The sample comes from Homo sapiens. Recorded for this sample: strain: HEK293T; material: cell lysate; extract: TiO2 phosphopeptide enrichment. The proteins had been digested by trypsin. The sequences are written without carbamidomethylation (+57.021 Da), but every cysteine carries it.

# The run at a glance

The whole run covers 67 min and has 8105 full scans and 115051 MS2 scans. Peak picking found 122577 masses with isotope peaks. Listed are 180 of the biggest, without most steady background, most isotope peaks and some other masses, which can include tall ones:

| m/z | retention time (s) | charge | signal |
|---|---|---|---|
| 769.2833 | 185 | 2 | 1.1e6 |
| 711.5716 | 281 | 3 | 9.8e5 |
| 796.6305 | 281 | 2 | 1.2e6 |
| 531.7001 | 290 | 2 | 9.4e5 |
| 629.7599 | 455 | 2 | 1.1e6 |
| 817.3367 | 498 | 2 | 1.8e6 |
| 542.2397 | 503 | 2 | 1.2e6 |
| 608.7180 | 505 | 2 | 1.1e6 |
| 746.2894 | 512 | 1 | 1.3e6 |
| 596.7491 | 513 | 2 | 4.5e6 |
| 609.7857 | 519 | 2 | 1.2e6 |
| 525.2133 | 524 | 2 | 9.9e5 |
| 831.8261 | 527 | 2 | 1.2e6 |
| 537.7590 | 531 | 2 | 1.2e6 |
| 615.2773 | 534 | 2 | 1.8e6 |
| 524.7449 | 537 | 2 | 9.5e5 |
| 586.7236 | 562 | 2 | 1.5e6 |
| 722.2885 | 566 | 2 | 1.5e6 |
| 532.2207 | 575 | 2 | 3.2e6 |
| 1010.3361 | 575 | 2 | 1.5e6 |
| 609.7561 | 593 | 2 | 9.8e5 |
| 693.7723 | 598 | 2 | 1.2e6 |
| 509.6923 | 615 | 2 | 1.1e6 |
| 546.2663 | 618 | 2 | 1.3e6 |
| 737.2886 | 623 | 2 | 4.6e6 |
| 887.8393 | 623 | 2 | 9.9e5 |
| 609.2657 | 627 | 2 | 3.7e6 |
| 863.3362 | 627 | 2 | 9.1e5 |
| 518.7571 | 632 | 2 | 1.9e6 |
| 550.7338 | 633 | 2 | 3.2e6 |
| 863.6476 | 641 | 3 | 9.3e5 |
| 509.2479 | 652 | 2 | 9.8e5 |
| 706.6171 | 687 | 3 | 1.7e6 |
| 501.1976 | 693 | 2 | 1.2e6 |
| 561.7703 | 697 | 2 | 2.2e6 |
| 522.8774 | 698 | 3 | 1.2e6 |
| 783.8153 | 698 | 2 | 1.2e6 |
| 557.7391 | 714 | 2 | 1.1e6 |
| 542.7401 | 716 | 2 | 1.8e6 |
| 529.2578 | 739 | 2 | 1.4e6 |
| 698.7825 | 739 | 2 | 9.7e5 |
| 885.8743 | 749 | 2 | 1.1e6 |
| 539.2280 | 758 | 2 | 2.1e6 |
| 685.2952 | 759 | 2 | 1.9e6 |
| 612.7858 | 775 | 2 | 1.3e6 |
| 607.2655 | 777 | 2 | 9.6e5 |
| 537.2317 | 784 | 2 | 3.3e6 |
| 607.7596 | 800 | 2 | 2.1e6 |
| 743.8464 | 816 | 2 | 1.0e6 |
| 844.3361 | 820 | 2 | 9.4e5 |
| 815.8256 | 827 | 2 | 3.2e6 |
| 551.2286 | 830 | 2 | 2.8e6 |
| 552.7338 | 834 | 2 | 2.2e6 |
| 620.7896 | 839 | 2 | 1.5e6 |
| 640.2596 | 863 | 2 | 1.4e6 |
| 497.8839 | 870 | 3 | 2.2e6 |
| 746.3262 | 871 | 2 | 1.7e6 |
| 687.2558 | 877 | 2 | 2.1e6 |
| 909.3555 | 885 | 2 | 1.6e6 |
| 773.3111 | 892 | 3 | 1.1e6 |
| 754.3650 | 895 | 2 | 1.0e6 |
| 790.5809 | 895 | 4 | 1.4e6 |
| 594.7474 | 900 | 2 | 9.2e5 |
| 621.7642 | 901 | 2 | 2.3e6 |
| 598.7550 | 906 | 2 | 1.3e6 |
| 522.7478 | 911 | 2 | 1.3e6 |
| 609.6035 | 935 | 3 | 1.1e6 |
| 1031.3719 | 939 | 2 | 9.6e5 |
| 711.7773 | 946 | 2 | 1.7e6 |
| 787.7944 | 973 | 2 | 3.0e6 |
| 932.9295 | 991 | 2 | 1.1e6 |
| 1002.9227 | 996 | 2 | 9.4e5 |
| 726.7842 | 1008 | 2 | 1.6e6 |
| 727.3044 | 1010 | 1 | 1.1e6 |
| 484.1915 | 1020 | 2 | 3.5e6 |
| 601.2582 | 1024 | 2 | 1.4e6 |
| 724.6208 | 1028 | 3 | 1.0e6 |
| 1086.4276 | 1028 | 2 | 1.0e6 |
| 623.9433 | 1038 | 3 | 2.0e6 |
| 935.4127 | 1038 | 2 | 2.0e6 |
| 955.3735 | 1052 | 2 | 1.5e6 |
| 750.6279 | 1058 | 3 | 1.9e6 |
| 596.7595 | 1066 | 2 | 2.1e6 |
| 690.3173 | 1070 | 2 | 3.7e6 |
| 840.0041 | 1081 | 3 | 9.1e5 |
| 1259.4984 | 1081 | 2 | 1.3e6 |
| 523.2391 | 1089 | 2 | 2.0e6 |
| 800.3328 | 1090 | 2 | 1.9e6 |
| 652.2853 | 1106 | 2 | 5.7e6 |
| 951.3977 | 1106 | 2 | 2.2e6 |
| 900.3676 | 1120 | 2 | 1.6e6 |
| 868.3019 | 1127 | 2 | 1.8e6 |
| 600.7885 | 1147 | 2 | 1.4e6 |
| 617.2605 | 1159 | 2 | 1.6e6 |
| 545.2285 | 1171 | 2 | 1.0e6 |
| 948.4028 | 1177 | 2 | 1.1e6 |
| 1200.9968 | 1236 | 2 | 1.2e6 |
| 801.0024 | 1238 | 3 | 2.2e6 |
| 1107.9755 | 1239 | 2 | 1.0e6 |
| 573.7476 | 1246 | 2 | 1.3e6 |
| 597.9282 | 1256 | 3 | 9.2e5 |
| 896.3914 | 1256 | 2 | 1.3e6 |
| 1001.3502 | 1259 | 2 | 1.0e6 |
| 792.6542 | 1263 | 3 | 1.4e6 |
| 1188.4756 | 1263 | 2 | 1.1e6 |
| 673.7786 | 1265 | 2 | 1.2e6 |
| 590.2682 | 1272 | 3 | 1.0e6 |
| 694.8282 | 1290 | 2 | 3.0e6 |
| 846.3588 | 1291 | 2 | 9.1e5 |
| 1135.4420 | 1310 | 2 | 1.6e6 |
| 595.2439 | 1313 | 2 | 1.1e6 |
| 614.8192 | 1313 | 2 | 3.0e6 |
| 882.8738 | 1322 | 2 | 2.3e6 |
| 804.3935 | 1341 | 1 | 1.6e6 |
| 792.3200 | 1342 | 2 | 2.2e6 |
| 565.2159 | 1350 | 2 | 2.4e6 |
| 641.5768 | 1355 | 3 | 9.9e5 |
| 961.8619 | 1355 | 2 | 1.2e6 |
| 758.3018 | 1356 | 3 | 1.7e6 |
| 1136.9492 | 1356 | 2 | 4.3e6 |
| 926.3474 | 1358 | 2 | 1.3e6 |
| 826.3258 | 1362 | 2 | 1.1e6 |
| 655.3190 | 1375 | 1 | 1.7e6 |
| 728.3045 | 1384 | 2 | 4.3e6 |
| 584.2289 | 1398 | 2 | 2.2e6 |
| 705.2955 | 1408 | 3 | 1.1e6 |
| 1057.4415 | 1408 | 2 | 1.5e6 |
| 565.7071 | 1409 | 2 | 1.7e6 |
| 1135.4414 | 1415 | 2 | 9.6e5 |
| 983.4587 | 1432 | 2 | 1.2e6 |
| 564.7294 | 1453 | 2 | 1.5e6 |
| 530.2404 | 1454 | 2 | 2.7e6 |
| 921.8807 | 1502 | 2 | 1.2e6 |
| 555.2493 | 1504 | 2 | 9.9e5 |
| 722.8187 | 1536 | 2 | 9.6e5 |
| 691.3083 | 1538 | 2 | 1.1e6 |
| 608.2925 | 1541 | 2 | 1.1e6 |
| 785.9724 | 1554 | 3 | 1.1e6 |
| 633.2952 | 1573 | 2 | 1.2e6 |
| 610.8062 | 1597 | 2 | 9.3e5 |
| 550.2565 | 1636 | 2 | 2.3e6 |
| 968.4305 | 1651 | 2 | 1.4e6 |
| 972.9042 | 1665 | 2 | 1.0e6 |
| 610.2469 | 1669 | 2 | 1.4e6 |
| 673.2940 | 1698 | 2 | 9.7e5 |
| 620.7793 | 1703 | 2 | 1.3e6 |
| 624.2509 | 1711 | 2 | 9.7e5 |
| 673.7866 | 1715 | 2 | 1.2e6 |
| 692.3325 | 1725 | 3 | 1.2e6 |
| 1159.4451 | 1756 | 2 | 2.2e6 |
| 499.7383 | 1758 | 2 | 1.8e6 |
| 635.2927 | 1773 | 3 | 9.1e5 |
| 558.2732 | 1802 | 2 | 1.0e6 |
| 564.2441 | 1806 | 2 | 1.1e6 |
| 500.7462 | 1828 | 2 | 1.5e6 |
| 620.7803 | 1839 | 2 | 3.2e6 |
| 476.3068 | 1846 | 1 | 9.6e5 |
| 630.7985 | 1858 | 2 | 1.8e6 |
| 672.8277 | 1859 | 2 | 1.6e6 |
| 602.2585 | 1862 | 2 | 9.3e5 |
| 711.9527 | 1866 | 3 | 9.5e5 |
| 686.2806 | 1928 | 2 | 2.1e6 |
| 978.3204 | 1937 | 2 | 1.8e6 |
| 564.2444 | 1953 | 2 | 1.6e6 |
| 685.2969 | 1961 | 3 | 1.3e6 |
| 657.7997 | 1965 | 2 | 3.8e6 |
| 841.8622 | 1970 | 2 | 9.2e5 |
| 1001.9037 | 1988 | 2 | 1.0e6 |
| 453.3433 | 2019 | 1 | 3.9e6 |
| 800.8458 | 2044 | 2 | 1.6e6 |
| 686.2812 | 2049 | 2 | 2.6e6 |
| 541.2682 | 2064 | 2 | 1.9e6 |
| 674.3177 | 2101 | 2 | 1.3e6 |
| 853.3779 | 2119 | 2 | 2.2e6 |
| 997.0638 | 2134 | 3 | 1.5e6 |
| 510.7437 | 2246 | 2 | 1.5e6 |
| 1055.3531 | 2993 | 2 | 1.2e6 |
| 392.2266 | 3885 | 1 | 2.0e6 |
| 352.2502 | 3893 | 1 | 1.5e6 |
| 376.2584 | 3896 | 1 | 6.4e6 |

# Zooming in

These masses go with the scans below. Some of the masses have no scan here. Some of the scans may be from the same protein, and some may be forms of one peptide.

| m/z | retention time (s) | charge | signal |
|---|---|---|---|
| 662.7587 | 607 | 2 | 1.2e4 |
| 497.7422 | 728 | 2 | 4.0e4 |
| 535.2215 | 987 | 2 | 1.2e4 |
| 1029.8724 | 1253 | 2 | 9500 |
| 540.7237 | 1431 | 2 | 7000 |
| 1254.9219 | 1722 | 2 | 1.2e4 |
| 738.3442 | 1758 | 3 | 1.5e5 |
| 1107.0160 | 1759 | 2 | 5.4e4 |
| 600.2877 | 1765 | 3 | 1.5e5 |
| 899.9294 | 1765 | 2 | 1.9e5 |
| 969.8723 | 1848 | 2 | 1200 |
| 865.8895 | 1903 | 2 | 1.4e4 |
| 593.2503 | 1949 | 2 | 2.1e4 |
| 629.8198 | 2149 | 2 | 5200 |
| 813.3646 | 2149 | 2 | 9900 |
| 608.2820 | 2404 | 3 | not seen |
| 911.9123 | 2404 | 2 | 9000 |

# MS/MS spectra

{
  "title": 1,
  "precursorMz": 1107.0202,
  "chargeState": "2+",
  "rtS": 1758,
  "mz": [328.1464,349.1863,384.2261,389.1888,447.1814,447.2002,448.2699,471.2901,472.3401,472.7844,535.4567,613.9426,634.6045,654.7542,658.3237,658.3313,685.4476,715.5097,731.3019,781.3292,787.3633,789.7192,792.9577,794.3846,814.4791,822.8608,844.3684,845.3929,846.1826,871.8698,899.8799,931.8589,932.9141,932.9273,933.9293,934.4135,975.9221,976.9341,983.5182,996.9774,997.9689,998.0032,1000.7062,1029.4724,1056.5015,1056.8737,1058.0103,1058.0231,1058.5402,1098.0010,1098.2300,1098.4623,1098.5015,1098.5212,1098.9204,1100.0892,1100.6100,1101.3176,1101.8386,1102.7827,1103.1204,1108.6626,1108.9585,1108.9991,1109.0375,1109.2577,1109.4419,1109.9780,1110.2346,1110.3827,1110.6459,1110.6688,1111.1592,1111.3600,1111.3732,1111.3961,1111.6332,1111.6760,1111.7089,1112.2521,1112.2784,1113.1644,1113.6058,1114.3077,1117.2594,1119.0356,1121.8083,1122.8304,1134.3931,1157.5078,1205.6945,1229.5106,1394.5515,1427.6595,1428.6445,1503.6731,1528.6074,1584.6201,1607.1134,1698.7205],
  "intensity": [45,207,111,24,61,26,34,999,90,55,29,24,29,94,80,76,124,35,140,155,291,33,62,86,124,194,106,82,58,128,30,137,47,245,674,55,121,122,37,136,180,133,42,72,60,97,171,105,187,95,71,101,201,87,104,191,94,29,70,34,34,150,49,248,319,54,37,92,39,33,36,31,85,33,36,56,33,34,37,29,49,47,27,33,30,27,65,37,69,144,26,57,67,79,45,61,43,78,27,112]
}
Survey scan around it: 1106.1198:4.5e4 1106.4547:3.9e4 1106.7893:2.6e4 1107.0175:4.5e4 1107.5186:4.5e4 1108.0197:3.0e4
Annotation: b3 at 349.19; y4 at 471.29; b6 at 658.32; b7 at 787.36; b8 at 844.37; b15²⁺ at 871.87; y16²⁺ at 932.93; b17²⁺ at 976.93; y17²⁺ at 996.98; y8 at 1056.50; precursor-H3PO4²⁺ at 1058.02; precursor-H2O²⁺ at 1098.00; precursor-NH3²⁺ at 1098.50; b11 at 1157.51; b13 at 1528.61
Shortlist: {"GYKPPDEGPSEY[+79.9663]QTIPLNK": "98%"}

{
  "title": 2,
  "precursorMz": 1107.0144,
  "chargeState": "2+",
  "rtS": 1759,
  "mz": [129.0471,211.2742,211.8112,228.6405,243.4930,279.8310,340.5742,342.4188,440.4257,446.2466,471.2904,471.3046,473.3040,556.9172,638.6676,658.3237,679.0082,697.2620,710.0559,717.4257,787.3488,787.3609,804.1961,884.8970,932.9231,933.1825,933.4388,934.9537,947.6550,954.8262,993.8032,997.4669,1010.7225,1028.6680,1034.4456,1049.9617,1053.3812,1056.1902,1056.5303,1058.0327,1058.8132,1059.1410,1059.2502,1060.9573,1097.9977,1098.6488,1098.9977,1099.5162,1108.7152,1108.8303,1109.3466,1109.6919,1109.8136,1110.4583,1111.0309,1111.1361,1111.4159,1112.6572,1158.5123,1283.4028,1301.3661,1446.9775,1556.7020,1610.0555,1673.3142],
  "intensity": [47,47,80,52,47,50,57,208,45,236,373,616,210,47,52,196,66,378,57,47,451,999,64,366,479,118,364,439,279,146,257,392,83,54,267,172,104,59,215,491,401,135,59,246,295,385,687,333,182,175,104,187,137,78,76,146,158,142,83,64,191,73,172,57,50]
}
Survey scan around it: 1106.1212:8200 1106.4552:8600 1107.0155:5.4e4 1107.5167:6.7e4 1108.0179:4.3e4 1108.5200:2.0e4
The same precursor as scan 1 and at about the same time. The peaks in common include that scan's b6, b7, y4 and y16²⁺.
Annotation: b4 at 446.25; y4 at 471.29; b6 at 658.32; b7 at 787.36; y16²⁺ at 932.92; y8 at 1056.53; precursor-H3PO4²⁺ at 1058.03; precursor-H2O²⁺ at 1098.00
Shortlist: {"GYKPPDEGPSEY[+79.9663]QTIPLNK": "80%", "GYKPPDEGPSEYQT[+79.9663]IPLNK": "10%"}

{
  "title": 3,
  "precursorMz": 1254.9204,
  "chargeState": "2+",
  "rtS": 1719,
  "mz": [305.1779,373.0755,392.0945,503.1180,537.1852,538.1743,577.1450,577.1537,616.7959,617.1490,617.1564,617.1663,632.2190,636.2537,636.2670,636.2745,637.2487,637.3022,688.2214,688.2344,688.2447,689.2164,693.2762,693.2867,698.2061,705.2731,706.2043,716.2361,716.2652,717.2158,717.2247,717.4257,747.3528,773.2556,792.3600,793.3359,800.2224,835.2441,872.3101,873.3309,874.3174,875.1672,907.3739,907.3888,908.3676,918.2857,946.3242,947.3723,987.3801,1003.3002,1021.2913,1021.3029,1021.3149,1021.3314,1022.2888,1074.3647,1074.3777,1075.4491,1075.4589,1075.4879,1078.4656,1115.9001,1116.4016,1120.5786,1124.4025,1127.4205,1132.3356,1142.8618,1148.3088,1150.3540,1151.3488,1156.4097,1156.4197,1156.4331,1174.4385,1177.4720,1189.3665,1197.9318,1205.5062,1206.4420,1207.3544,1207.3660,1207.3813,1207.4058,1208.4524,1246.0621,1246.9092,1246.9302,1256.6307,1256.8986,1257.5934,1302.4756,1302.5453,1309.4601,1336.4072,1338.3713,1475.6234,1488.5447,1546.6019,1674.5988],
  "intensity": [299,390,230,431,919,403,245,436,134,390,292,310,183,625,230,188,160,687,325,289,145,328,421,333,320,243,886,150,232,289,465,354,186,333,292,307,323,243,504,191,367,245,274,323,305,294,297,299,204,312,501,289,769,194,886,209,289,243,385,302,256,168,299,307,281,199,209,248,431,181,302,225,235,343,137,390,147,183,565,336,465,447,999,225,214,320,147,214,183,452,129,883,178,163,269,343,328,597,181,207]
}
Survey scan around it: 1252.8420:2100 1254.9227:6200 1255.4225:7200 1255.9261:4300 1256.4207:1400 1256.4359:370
Annotation: y2-H2O at 373.08; b4 at 537.19; y4 at 577.15; b5 at 636.25; b6 at 693.28; y5 at 706.20; y6 at 835.24; b8 at 907.37; y8-H2O at 1003.30; y8 at 1021.30; b9 at 1074.36; b10-H3PO4 at 1075.46; y9-H2O at 1132.34; y9 at 1150.35; y10-H2O at 1189.37; y10 at 1207.37; b11 at 1302.48; y11 at 1336.41; b13 at 1488.54; b15 at 1674.60
Shortlist: {"DYEEVGVDS[+79.9663]VEGEGEEEGEEY[+79.9663]": "85%", "DY[+79.9663]EEVGVDSVEGEGEEEGEEY[+79.9663]": "10%"}

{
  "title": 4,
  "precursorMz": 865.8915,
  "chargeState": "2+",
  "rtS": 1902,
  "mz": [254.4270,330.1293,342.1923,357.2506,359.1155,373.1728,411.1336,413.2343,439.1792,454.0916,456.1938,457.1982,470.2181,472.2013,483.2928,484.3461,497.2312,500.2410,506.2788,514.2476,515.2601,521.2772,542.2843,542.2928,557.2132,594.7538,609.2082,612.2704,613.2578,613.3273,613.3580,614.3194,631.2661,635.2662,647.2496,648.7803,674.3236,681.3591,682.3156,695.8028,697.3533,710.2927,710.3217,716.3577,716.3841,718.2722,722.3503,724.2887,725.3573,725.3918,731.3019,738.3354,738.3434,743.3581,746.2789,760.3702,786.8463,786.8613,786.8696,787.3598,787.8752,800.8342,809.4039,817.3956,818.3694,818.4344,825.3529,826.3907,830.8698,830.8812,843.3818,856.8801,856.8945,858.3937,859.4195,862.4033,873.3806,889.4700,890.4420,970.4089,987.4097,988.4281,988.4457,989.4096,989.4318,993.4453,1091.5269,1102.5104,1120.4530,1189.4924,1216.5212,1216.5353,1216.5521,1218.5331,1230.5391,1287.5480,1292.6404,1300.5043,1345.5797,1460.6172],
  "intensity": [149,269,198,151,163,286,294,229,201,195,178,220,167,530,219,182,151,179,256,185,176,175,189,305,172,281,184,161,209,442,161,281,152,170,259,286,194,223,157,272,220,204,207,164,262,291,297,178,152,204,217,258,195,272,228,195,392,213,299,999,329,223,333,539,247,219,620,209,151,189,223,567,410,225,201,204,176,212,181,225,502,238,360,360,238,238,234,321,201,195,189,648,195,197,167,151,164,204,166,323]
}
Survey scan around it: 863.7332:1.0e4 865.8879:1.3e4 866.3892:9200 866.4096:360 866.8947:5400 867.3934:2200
Annotation: y3 at 357.25; b4 at 413.23; y5-H3PO4 at 483.29; b5 at 542.28; b6 at 613.33; y6 at 710.32; y14-H3PO4²⁺ at 760.37; y14-NH3²⁺ at 800.83; precursor-H2O²⁺ at 856.88; b8 at 858.39; y7 at 873.38; y8-NH3 at 970.41; y8 at 987.41; y10-H3PO4 at 1091.53; y10 at 1189.49; y11-H2O at 1300.50
Shortlist: {"IVEAEAMNYEGS[+79.9663]PIK": "95%"}

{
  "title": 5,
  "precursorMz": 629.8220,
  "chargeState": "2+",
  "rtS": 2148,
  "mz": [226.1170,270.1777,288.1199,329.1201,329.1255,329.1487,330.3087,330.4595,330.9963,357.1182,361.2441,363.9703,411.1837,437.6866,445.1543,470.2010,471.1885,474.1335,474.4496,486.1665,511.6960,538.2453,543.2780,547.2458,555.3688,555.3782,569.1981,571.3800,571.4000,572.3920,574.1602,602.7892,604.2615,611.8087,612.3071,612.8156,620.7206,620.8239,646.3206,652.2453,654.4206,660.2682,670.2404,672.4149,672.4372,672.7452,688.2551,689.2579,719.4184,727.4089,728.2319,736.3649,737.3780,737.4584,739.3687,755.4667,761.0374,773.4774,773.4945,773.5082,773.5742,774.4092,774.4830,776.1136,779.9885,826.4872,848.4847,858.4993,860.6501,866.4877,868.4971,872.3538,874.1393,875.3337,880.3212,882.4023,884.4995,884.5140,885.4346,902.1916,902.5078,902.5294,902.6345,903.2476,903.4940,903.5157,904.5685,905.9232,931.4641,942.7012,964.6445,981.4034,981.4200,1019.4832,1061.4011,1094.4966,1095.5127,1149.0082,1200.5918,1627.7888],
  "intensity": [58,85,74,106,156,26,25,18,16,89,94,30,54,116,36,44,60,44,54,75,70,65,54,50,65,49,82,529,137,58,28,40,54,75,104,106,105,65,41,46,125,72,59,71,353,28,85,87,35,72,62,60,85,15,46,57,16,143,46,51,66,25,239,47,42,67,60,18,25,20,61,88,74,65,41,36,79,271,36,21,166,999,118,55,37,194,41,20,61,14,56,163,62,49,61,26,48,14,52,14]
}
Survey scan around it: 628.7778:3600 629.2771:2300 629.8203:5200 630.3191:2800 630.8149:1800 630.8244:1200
Annotation: a2 at 329.13; b2 at 357.12; y3 at 361.24; b3 at 486.17; b4-H2O at 569.20; y5 at 571.38; precursor-H2O²⁺ at 620.82; y6-H2O at 654.42; a5 at 660.27; b5-H2O at 670.24; y6 at 672.44; b5 at 688.26; y7-H2O at 755.47; y7 at 773.48; y8-H2O at 884.51; y8 at 902.53; b8-H2O at 981.42; b9-H2O at 1094.50
Shortlist: {"Y[+79.9663]IETTPLTIK": "99%"}

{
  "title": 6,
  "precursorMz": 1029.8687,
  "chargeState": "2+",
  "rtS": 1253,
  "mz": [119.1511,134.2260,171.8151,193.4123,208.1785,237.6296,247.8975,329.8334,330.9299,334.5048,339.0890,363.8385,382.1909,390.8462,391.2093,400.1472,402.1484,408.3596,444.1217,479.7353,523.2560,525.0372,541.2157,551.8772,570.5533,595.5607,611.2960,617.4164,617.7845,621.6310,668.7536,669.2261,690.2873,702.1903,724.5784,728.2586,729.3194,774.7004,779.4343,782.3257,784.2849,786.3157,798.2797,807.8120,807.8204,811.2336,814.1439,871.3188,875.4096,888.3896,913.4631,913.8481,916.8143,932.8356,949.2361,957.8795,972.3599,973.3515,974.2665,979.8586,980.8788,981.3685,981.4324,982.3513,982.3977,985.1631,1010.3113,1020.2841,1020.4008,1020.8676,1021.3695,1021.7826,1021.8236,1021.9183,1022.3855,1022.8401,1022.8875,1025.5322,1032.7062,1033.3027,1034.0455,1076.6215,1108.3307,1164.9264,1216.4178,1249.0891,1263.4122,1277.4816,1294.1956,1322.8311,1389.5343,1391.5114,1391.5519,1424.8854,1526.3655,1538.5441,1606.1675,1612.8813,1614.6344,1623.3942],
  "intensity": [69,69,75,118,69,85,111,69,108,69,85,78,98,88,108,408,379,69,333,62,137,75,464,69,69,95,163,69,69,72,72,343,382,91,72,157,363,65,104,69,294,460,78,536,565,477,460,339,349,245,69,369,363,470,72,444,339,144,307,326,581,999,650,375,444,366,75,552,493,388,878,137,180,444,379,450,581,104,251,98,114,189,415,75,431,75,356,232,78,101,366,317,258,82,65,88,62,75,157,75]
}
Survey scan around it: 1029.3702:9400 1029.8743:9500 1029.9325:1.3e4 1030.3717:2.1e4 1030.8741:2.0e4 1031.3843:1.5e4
Annotation: no assignments
Shortlist: no reliable match

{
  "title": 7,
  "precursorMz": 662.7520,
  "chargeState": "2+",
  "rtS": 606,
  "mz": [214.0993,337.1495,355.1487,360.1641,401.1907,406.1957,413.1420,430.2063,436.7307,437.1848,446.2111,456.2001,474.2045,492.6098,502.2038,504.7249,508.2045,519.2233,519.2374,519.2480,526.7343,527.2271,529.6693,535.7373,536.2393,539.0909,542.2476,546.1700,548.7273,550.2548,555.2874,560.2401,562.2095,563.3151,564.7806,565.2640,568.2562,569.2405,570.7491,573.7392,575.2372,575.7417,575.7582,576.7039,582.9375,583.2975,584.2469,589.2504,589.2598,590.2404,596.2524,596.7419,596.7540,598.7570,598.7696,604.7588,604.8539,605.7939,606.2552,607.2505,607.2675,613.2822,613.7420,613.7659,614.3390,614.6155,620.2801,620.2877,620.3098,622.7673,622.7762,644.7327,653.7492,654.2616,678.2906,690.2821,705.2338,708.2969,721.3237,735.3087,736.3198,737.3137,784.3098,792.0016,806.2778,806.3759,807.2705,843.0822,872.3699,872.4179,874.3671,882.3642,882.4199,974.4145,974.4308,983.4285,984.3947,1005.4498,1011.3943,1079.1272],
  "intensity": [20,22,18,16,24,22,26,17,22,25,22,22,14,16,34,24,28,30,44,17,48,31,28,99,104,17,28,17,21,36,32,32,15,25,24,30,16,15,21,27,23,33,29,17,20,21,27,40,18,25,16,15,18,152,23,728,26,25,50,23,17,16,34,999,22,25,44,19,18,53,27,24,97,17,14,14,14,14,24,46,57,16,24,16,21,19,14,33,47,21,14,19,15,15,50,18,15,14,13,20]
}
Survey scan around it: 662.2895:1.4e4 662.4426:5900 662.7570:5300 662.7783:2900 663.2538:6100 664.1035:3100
Annotation: y4-NH3 at 502.20; y4 at 519.24; y9-H2O²⁺ at 526.73; y9-NH3²⁺ at 527.23; y9²⁺ at 535.74; y9²⁺ iso1 at 536.24; y10-NH3²⁺ at 570.75; b6-H3PO4 at 607.25; precursor-H3PO4²⁺ at 613.77; y5 at 620.28; precursor-H2O²⁺ at 653.75; b6 at 705.23; b7-H3PO4 at 708.30; y6 at 735.31; b7 at 806.28; y7 at 872.37
Shortlist: {"S[+79.9663]SPTHDTPSCR": "50%", "SS[+79.9663]PTHDTPSCR": "40%", "SSPT[+79.9663]HDTPSCR": "10%"}

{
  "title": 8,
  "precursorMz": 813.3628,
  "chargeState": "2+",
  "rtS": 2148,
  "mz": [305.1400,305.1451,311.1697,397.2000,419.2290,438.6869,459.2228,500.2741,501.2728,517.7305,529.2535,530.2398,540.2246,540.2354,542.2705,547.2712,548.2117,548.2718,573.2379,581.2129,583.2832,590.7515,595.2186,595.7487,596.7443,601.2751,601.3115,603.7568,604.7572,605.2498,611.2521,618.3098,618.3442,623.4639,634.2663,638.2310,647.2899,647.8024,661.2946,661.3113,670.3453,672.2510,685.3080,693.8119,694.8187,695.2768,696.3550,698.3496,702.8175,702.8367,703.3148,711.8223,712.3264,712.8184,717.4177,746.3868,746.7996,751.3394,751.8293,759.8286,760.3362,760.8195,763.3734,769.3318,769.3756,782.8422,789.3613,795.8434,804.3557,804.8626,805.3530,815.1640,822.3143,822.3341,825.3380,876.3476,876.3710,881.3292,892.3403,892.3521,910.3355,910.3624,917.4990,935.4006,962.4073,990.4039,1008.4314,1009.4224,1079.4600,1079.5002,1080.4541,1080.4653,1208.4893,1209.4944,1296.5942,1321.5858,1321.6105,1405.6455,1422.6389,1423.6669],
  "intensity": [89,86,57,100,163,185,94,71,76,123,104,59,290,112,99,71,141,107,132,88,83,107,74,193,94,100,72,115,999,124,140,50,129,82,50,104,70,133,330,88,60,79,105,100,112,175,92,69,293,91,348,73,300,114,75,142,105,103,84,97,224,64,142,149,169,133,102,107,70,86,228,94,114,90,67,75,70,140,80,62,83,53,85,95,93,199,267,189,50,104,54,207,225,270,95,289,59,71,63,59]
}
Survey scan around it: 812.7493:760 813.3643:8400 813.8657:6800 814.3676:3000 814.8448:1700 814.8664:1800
Annotation: y3 at 305.15; y5-H2O at 529.25; y5-NH3 at 530.24; b9²⁺ at 540.24; y5 at 547.27; b10-H2O²⁺ at 595.75; y6-NH3 at 601.28; b10²⁺ at 604.76; y6 at 618.31; b11²⁺ at 661.29; b12-H2O²⁺ at 702.82; b12-NH3²⁺ at 703.31; b12²⁺ at 711.82; b13-H2O²⁺ at 759.83; b13-NH3²⁺ at 760.34; y13-NH3²⁺ at 769.33; precursor-H2O²⁺ at 804.36; precursor-NH3²⁺ at 804.86; b6 at 822.31; b7-NH3 at 892.34; y9 at 917.50; b8-H2O at 990.40; b8 at 1008.43; b9 at 1079.46; b9 iso1 at 1080.45; b10 at 1208.49; b10 iso1 at 1209.49; b11 at 1321.59; b12 at 1422.64
Shortlist: {"AY[+79.9663]HEQLSVAEITNA": "99%"}

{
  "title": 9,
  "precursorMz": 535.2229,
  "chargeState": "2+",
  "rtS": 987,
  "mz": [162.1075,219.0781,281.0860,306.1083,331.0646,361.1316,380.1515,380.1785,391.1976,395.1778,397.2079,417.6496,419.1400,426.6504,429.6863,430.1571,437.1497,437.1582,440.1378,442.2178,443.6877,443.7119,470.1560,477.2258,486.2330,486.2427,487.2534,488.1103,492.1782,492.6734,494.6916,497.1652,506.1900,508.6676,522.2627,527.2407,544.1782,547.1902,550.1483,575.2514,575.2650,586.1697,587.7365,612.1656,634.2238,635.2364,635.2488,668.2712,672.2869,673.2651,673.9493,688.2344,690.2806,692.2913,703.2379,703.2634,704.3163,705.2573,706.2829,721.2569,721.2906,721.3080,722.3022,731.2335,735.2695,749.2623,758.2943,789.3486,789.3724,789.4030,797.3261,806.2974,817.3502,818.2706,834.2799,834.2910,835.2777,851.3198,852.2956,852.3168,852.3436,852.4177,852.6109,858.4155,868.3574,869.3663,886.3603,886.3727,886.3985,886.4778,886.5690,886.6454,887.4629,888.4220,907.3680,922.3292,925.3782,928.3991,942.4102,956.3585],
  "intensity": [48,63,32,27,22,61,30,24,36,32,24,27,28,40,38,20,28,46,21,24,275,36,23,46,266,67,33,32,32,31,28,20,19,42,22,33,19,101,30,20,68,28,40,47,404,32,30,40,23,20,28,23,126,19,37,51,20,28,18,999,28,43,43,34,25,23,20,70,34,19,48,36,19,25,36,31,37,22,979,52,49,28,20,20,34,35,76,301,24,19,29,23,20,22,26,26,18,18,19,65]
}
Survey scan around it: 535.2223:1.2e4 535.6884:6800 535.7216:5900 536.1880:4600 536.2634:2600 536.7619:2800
Annotation: b2 at 281.09; b3 at 380.15; y6²⁺ at 395.18; b4-H3PO4 at 397.21; y7-H3PO4²⁺ at 429.69; y7-NH3²⁺ at 470.16; precursor-H3PO4²⁺ at 486.23; y4 at 575.27; y5-H2O at 672.29; y5-NH3 at 673.27; y5 at 690.28; y6 at 789.35; y7 at 956.36
Shortlist: {"LS[+79.9663]VDY[+79.9663]GKK": "90%"}

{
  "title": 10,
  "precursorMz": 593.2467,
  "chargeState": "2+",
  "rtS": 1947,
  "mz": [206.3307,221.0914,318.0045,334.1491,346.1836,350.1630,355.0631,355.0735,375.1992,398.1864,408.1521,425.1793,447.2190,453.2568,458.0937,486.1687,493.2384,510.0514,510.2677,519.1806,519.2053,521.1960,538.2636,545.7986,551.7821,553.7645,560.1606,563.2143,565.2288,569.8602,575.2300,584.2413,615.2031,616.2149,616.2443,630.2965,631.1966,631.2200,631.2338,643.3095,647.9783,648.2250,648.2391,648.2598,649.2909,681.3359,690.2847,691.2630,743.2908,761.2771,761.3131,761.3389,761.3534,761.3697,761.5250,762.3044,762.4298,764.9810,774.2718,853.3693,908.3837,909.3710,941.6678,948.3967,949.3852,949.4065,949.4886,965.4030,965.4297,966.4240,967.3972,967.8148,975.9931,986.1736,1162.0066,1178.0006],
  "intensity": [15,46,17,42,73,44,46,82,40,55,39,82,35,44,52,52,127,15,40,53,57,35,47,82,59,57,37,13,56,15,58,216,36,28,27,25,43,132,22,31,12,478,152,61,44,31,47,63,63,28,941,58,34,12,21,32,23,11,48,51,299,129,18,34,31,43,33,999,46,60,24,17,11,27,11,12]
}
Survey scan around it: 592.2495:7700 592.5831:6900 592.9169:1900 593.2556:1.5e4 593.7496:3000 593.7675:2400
Annotation: b2 at 221.09; b4 at 425.18; internal-GFIE at 447.22; a5 at 510.27; y3 at 519.18; b5 at 538.26; precursor-H2O²⁺ at 584.24; internal-IEY[+79.9663]E at 615.20; y4-NH3 at 631.20; y4 at 648.23; b6-H2O at 649.29; y5-H2O at 743.29; y5 at 761.31; y6 at 908.38; y7 at 965.40
Shortlist: {"GYGFIEY[+79.9663]EK": "99%"}

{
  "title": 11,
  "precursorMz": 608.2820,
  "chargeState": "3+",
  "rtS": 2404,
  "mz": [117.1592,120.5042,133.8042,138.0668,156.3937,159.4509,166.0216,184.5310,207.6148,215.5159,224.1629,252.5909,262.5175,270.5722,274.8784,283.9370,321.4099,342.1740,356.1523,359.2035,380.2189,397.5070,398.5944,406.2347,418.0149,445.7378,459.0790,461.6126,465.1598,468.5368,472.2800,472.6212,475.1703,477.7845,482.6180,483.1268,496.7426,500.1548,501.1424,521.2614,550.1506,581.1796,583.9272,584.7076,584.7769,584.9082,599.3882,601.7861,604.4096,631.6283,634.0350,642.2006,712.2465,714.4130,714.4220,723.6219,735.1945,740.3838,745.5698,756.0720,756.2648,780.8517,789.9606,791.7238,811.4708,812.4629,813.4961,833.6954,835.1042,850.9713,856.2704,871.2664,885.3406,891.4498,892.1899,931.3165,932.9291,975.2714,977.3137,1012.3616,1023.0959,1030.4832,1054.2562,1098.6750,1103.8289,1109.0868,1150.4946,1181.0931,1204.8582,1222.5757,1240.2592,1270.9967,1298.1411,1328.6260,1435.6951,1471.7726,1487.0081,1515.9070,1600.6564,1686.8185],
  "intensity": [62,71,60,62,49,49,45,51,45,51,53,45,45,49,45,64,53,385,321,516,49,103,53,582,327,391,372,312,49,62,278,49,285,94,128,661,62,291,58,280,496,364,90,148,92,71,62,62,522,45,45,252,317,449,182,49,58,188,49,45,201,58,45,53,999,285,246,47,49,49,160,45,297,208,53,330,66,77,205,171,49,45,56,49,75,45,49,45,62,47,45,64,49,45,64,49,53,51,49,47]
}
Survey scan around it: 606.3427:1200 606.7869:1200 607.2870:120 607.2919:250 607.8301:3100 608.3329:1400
Annotation: y3-NH3 at 342.17; y3 at 359.20; y7²⁺ at 406.23; y4 at 472.28; b3-NH3 at 483.13; b3 at 500.15; internal-Y[+79.9663]PDW at 642.20; b5 at 712.25; y6 at 714.41; y7 at 811.47; b7 at 1012.36
Shortlist: {"QQY[+79.9663]PDWNPEILPSR": "90%"}

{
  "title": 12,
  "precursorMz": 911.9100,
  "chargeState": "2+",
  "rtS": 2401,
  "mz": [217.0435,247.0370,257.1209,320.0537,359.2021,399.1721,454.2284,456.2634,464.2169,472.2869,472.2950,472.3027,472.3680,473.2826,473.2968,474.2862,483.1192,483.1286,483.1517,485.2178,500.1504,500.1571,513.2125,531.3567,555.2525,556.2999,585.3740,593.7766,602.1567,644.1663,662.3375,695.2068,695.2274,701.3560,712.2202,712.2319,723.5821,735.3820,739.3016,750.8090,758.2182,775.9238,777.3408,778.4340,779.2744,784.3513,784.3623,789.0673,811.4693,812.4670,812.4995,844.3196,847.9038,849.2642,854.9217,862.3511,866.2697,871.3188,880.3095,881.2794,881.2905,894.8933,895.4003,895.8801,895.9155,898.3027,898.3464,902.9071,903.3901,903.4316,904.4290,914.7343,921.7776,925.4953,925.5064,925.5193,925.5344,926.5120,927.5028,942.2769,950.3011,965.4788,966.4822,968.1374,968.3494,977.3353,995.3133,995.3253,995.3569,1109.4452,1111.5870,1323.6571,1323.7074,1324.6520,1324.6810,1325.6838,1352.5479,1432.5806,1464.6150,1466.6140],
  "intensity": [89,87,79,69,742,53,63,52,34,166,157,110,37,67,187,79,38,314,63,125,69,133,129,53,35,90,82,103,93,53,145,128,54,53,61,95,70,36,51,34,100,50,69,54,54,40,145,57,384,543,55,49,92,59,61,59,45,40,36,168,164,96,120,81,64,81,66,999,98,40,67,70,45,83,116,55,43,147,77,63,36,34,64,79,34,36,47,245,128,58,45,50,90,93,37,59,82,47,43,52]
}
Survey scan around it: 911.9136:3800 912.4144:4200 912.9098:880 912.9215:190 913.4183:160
The same neutral mass as scan 11, at another charge and at about the same time. Recurring here: that scan's b3, b5, y3, y4 and y7.
Annotation: b2 at 257.12; y3 at 359.20; internal-NPEI at 454.23; y4 at 472.29; b3-NH3 at 483.13; b3 at 500.16; y9²⁺ at 556.30; y5 at 585.37; y11²⁺ at 662.34; b5-NH3 at 695.21; b5 at 712.23; internal-PDWNPE at 739.30; y7 at 811.47; b6-H2O at 880.31; b6-NH3 at 881.29; b6 at 898.30; precursor-H2O²⁺ at 902.91; precursor-NH3²⁺ at 903.39; y8 at 925.51; b7-NH3 at 995.33; y9 at 1111.59; y11 at 1323.66; b11 at 1464.62
Shortlist: {"QQY[+79.9663]PDWNPEILPSR": "99%"}

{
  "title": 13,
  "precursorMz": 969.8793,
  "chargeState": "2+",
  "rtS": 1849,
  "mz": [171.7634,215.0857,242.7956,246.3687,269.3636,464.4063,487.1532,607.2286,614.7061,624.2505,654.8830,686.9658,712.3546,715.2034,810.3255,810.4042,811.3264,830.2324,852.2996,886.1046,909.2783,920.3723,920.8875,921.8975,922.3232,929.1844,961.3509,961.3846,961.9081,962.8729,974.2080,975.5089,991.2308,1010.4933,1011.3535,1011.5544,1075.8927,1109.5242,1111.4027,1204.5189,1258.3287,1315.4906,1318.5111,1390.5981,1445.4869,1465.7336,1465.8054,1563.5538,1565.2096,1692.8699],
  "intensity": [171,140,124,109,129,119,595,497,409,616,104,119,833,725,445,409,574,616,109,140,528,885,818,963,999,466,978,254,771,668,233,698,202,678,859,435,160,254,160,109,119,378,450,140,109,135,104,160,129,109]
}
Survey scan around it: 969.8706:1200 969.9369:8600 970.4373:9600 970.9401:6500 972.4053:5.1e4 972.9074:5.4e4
Annotation: y5-NH3 at 607.23; y5 at 624.25; y6-H3PO4 at 712.35; b5 at 715.20; y6 at 810.33; b6 at 830.23; precursor-H3PO4²⁺ at 920.89; precursor-NH3²⁺ at 961.35; y9 at 1109.52; b9-H2O at 1111.40; b10 at 1315.49
Shortlist: {"NQY[+79.9663]DNDVTVWS[+79.9663]PQGR": "90%"}

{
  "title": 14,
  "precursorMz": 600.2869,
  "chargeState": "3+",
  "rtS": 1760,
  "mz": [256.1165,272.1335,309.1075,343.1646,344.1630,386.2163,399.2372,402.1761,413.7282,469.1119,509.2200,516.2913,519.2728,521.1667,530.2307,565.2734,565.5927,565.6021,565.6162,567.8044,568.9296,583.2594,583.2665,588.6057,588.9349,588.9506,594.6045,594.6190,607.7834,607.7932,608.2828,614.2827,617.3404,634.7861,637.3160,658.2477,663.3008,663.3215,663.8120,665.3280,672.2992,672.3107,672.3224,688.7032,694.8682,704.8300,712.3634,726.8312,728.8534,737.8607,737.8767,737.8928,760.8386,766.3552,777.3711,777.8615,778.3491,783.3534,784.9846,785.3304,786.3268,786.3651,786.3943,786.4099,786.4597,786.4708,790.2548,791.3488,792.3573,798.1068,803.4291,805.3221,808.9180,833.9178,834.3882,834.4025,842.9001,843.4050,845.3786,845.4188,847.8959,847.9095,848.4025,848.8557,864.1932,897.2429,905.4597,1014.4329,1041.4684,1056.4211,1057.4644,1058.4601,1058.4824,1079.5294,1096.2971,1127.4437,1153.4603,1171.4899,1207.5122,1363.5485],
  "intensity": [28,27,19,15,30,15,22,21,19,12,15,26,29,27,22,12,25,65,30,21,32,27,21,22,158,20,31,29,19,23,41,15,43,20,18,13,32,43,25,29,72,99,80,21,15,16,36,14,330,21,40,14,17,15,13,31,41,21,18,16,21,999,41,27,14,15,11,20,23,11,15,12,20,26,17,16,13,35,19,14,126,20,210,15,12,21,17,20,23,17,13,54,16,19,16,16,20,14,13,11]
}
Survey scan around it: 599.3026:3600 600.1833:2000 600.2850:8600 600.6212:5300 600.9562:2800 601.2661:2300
Annotation: y2-NH3 at 272.13; b3 at 343.16; internal-IER at 399.24; y4 at 516.29; b9-NH3²⁺ at 583.26; precursor-NH3³⁺ at 594.62; y9²⁺ at 607.78; y5 at 617.34; y10-H2O²⁺ at 663.30; y10²⁺ at 672.31; y11²⁺ at 728.85; y12-H2O²⁺ at 777.37; y12-NH3²⁺ at 777.86; y12²⁺ at 786.37; y13-NH3²⁺ at 834.39; y13²⁺ at 842.90; y8 at 1058.46
Shortlist: {"NLDIERPTY[+79.9663]TNLNR": "99%"}

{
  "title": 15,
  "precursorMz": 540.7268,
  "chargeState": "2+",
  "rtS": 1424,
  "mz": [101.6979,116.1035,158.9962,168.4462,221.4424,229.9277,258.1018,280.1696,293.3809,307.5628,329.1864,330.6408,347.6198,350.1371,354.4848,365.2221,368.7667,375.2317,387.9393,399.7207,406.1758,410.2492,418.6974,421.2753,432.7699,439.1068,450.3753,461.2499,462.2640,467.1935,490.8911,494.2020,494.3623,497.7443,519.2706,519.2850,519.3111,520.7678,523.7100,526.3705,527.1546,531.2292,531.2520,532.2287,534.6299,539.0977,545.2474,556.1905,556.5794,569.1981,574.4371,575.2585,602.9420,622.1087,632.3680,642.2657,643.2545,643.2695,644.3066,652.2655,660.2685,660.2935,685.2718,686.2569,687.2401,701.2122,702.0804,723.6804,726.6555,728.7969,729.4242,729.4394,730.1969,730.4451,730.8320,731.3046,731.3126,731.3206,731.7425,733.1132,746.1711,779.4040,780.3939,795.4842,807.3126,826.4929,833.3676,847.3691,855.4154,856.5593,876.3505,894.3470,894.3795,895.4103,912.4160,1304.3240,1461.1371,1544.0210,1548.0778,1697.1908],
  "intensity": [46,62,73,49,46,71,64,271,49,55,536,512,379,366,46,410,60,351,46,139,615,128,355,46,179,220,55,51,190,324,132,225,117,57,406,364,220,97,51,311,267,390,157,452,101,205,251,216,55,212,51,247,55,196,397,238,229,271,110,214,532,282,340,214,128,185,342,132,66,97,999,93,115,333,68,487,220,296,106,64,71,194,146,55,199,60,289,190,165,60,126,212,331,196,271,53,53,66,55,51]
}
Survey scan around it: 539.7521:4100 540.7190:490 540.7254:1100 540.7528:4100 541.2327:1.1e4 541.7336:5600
Annotation: y4²⁺ at 330.64; b3 at 350.14; y3 at 531.23; y4-H2O at 642.27; y4-NH3 at 643.25; y4 at 660.27; y5 at 731.31; y6-H2O at 876.35; y6 at 894.38
Shortlist: {"GEYAELY[+79.9663]R": "90%"}

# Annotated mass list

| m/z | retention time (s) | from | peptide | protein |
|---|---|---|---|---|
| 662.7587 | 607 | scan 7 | S[+79.9663]SPTHDTPSCR (site uncertain) | CCDC88C |
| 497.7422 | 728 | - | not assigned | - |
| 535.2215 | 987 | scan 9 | LS[+79.9663]VDY[+79.9663]GKK | TUBA1A (or a close relative) |
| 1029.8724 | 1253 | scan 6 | not assigned | - |
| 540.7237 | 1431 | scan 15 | GEYAELY[+79.9663]R | SIX5 |
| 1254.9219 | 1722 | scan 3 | DYEEVGVDS[+79.9663]VEGEGEEEGEEY[+79.9663] (site uncertain) | TUBA1A (or a close relative) |
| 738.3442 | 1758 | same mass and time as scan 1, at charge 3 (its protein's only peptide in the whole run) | GYKPPDEGPSEY[+79.9663]QTIPLNK | COPS5 (rests on one peptide) |
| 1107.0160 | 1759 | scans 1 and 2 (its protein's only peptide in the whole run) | GYKPPDEGPSEY[+79.9663]QTIPLNK | COPS5 (rests on one peptide) |
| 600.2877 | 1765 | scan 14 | NLDIERPTY[+79.9663]TNLNR | TUBA1A (or a close relative) |
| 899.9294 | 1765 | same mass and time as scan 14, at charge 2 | NLDIERPTY[+79.9663]TNLNR | TUBA1A (or a close relative) |
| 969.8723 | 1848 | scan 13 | NQY[+79.9663]DNDVTVWS[+79.9663]PQGR | PSMA1 |
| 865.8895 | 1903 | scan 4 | IVEAEAMNYEGS[+79.9663]PIK | NPM1 |
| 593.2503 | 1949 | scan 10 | GYGFIEY[+79.9663]EK | PUF60 |
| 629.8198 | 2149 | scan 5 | Y[+79.9663]IETTPLTIK | ZNF638 |
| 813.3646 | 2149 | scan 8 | AY[+79.9663]HEQLSVAEITNA | TUBA1A (or a close relative) |
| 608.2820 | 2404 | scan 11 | QQY[+79.9663]PDWNPEILPSR | ZNF638 |
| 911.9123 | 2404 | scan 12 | QQY[+79.9663]PDWNPEILPSR | ZNF638 |

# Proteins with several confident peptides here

- Scans 3, 8, 9 and 14: 4 peptides of Tubulin alpha-1A chain (TUBA1A, Q71U36). These scans cover residues 157-164, 216-229, 281-294 and 431-451 of its 451 residues. Each could also come from a close relative.
- Scans 5, 11 and 12: 2 peptides of Zinc finger protein 638 (ZNF638, Q14966). These scans cover residues 459-472 and 731-740 of its 1978 residues.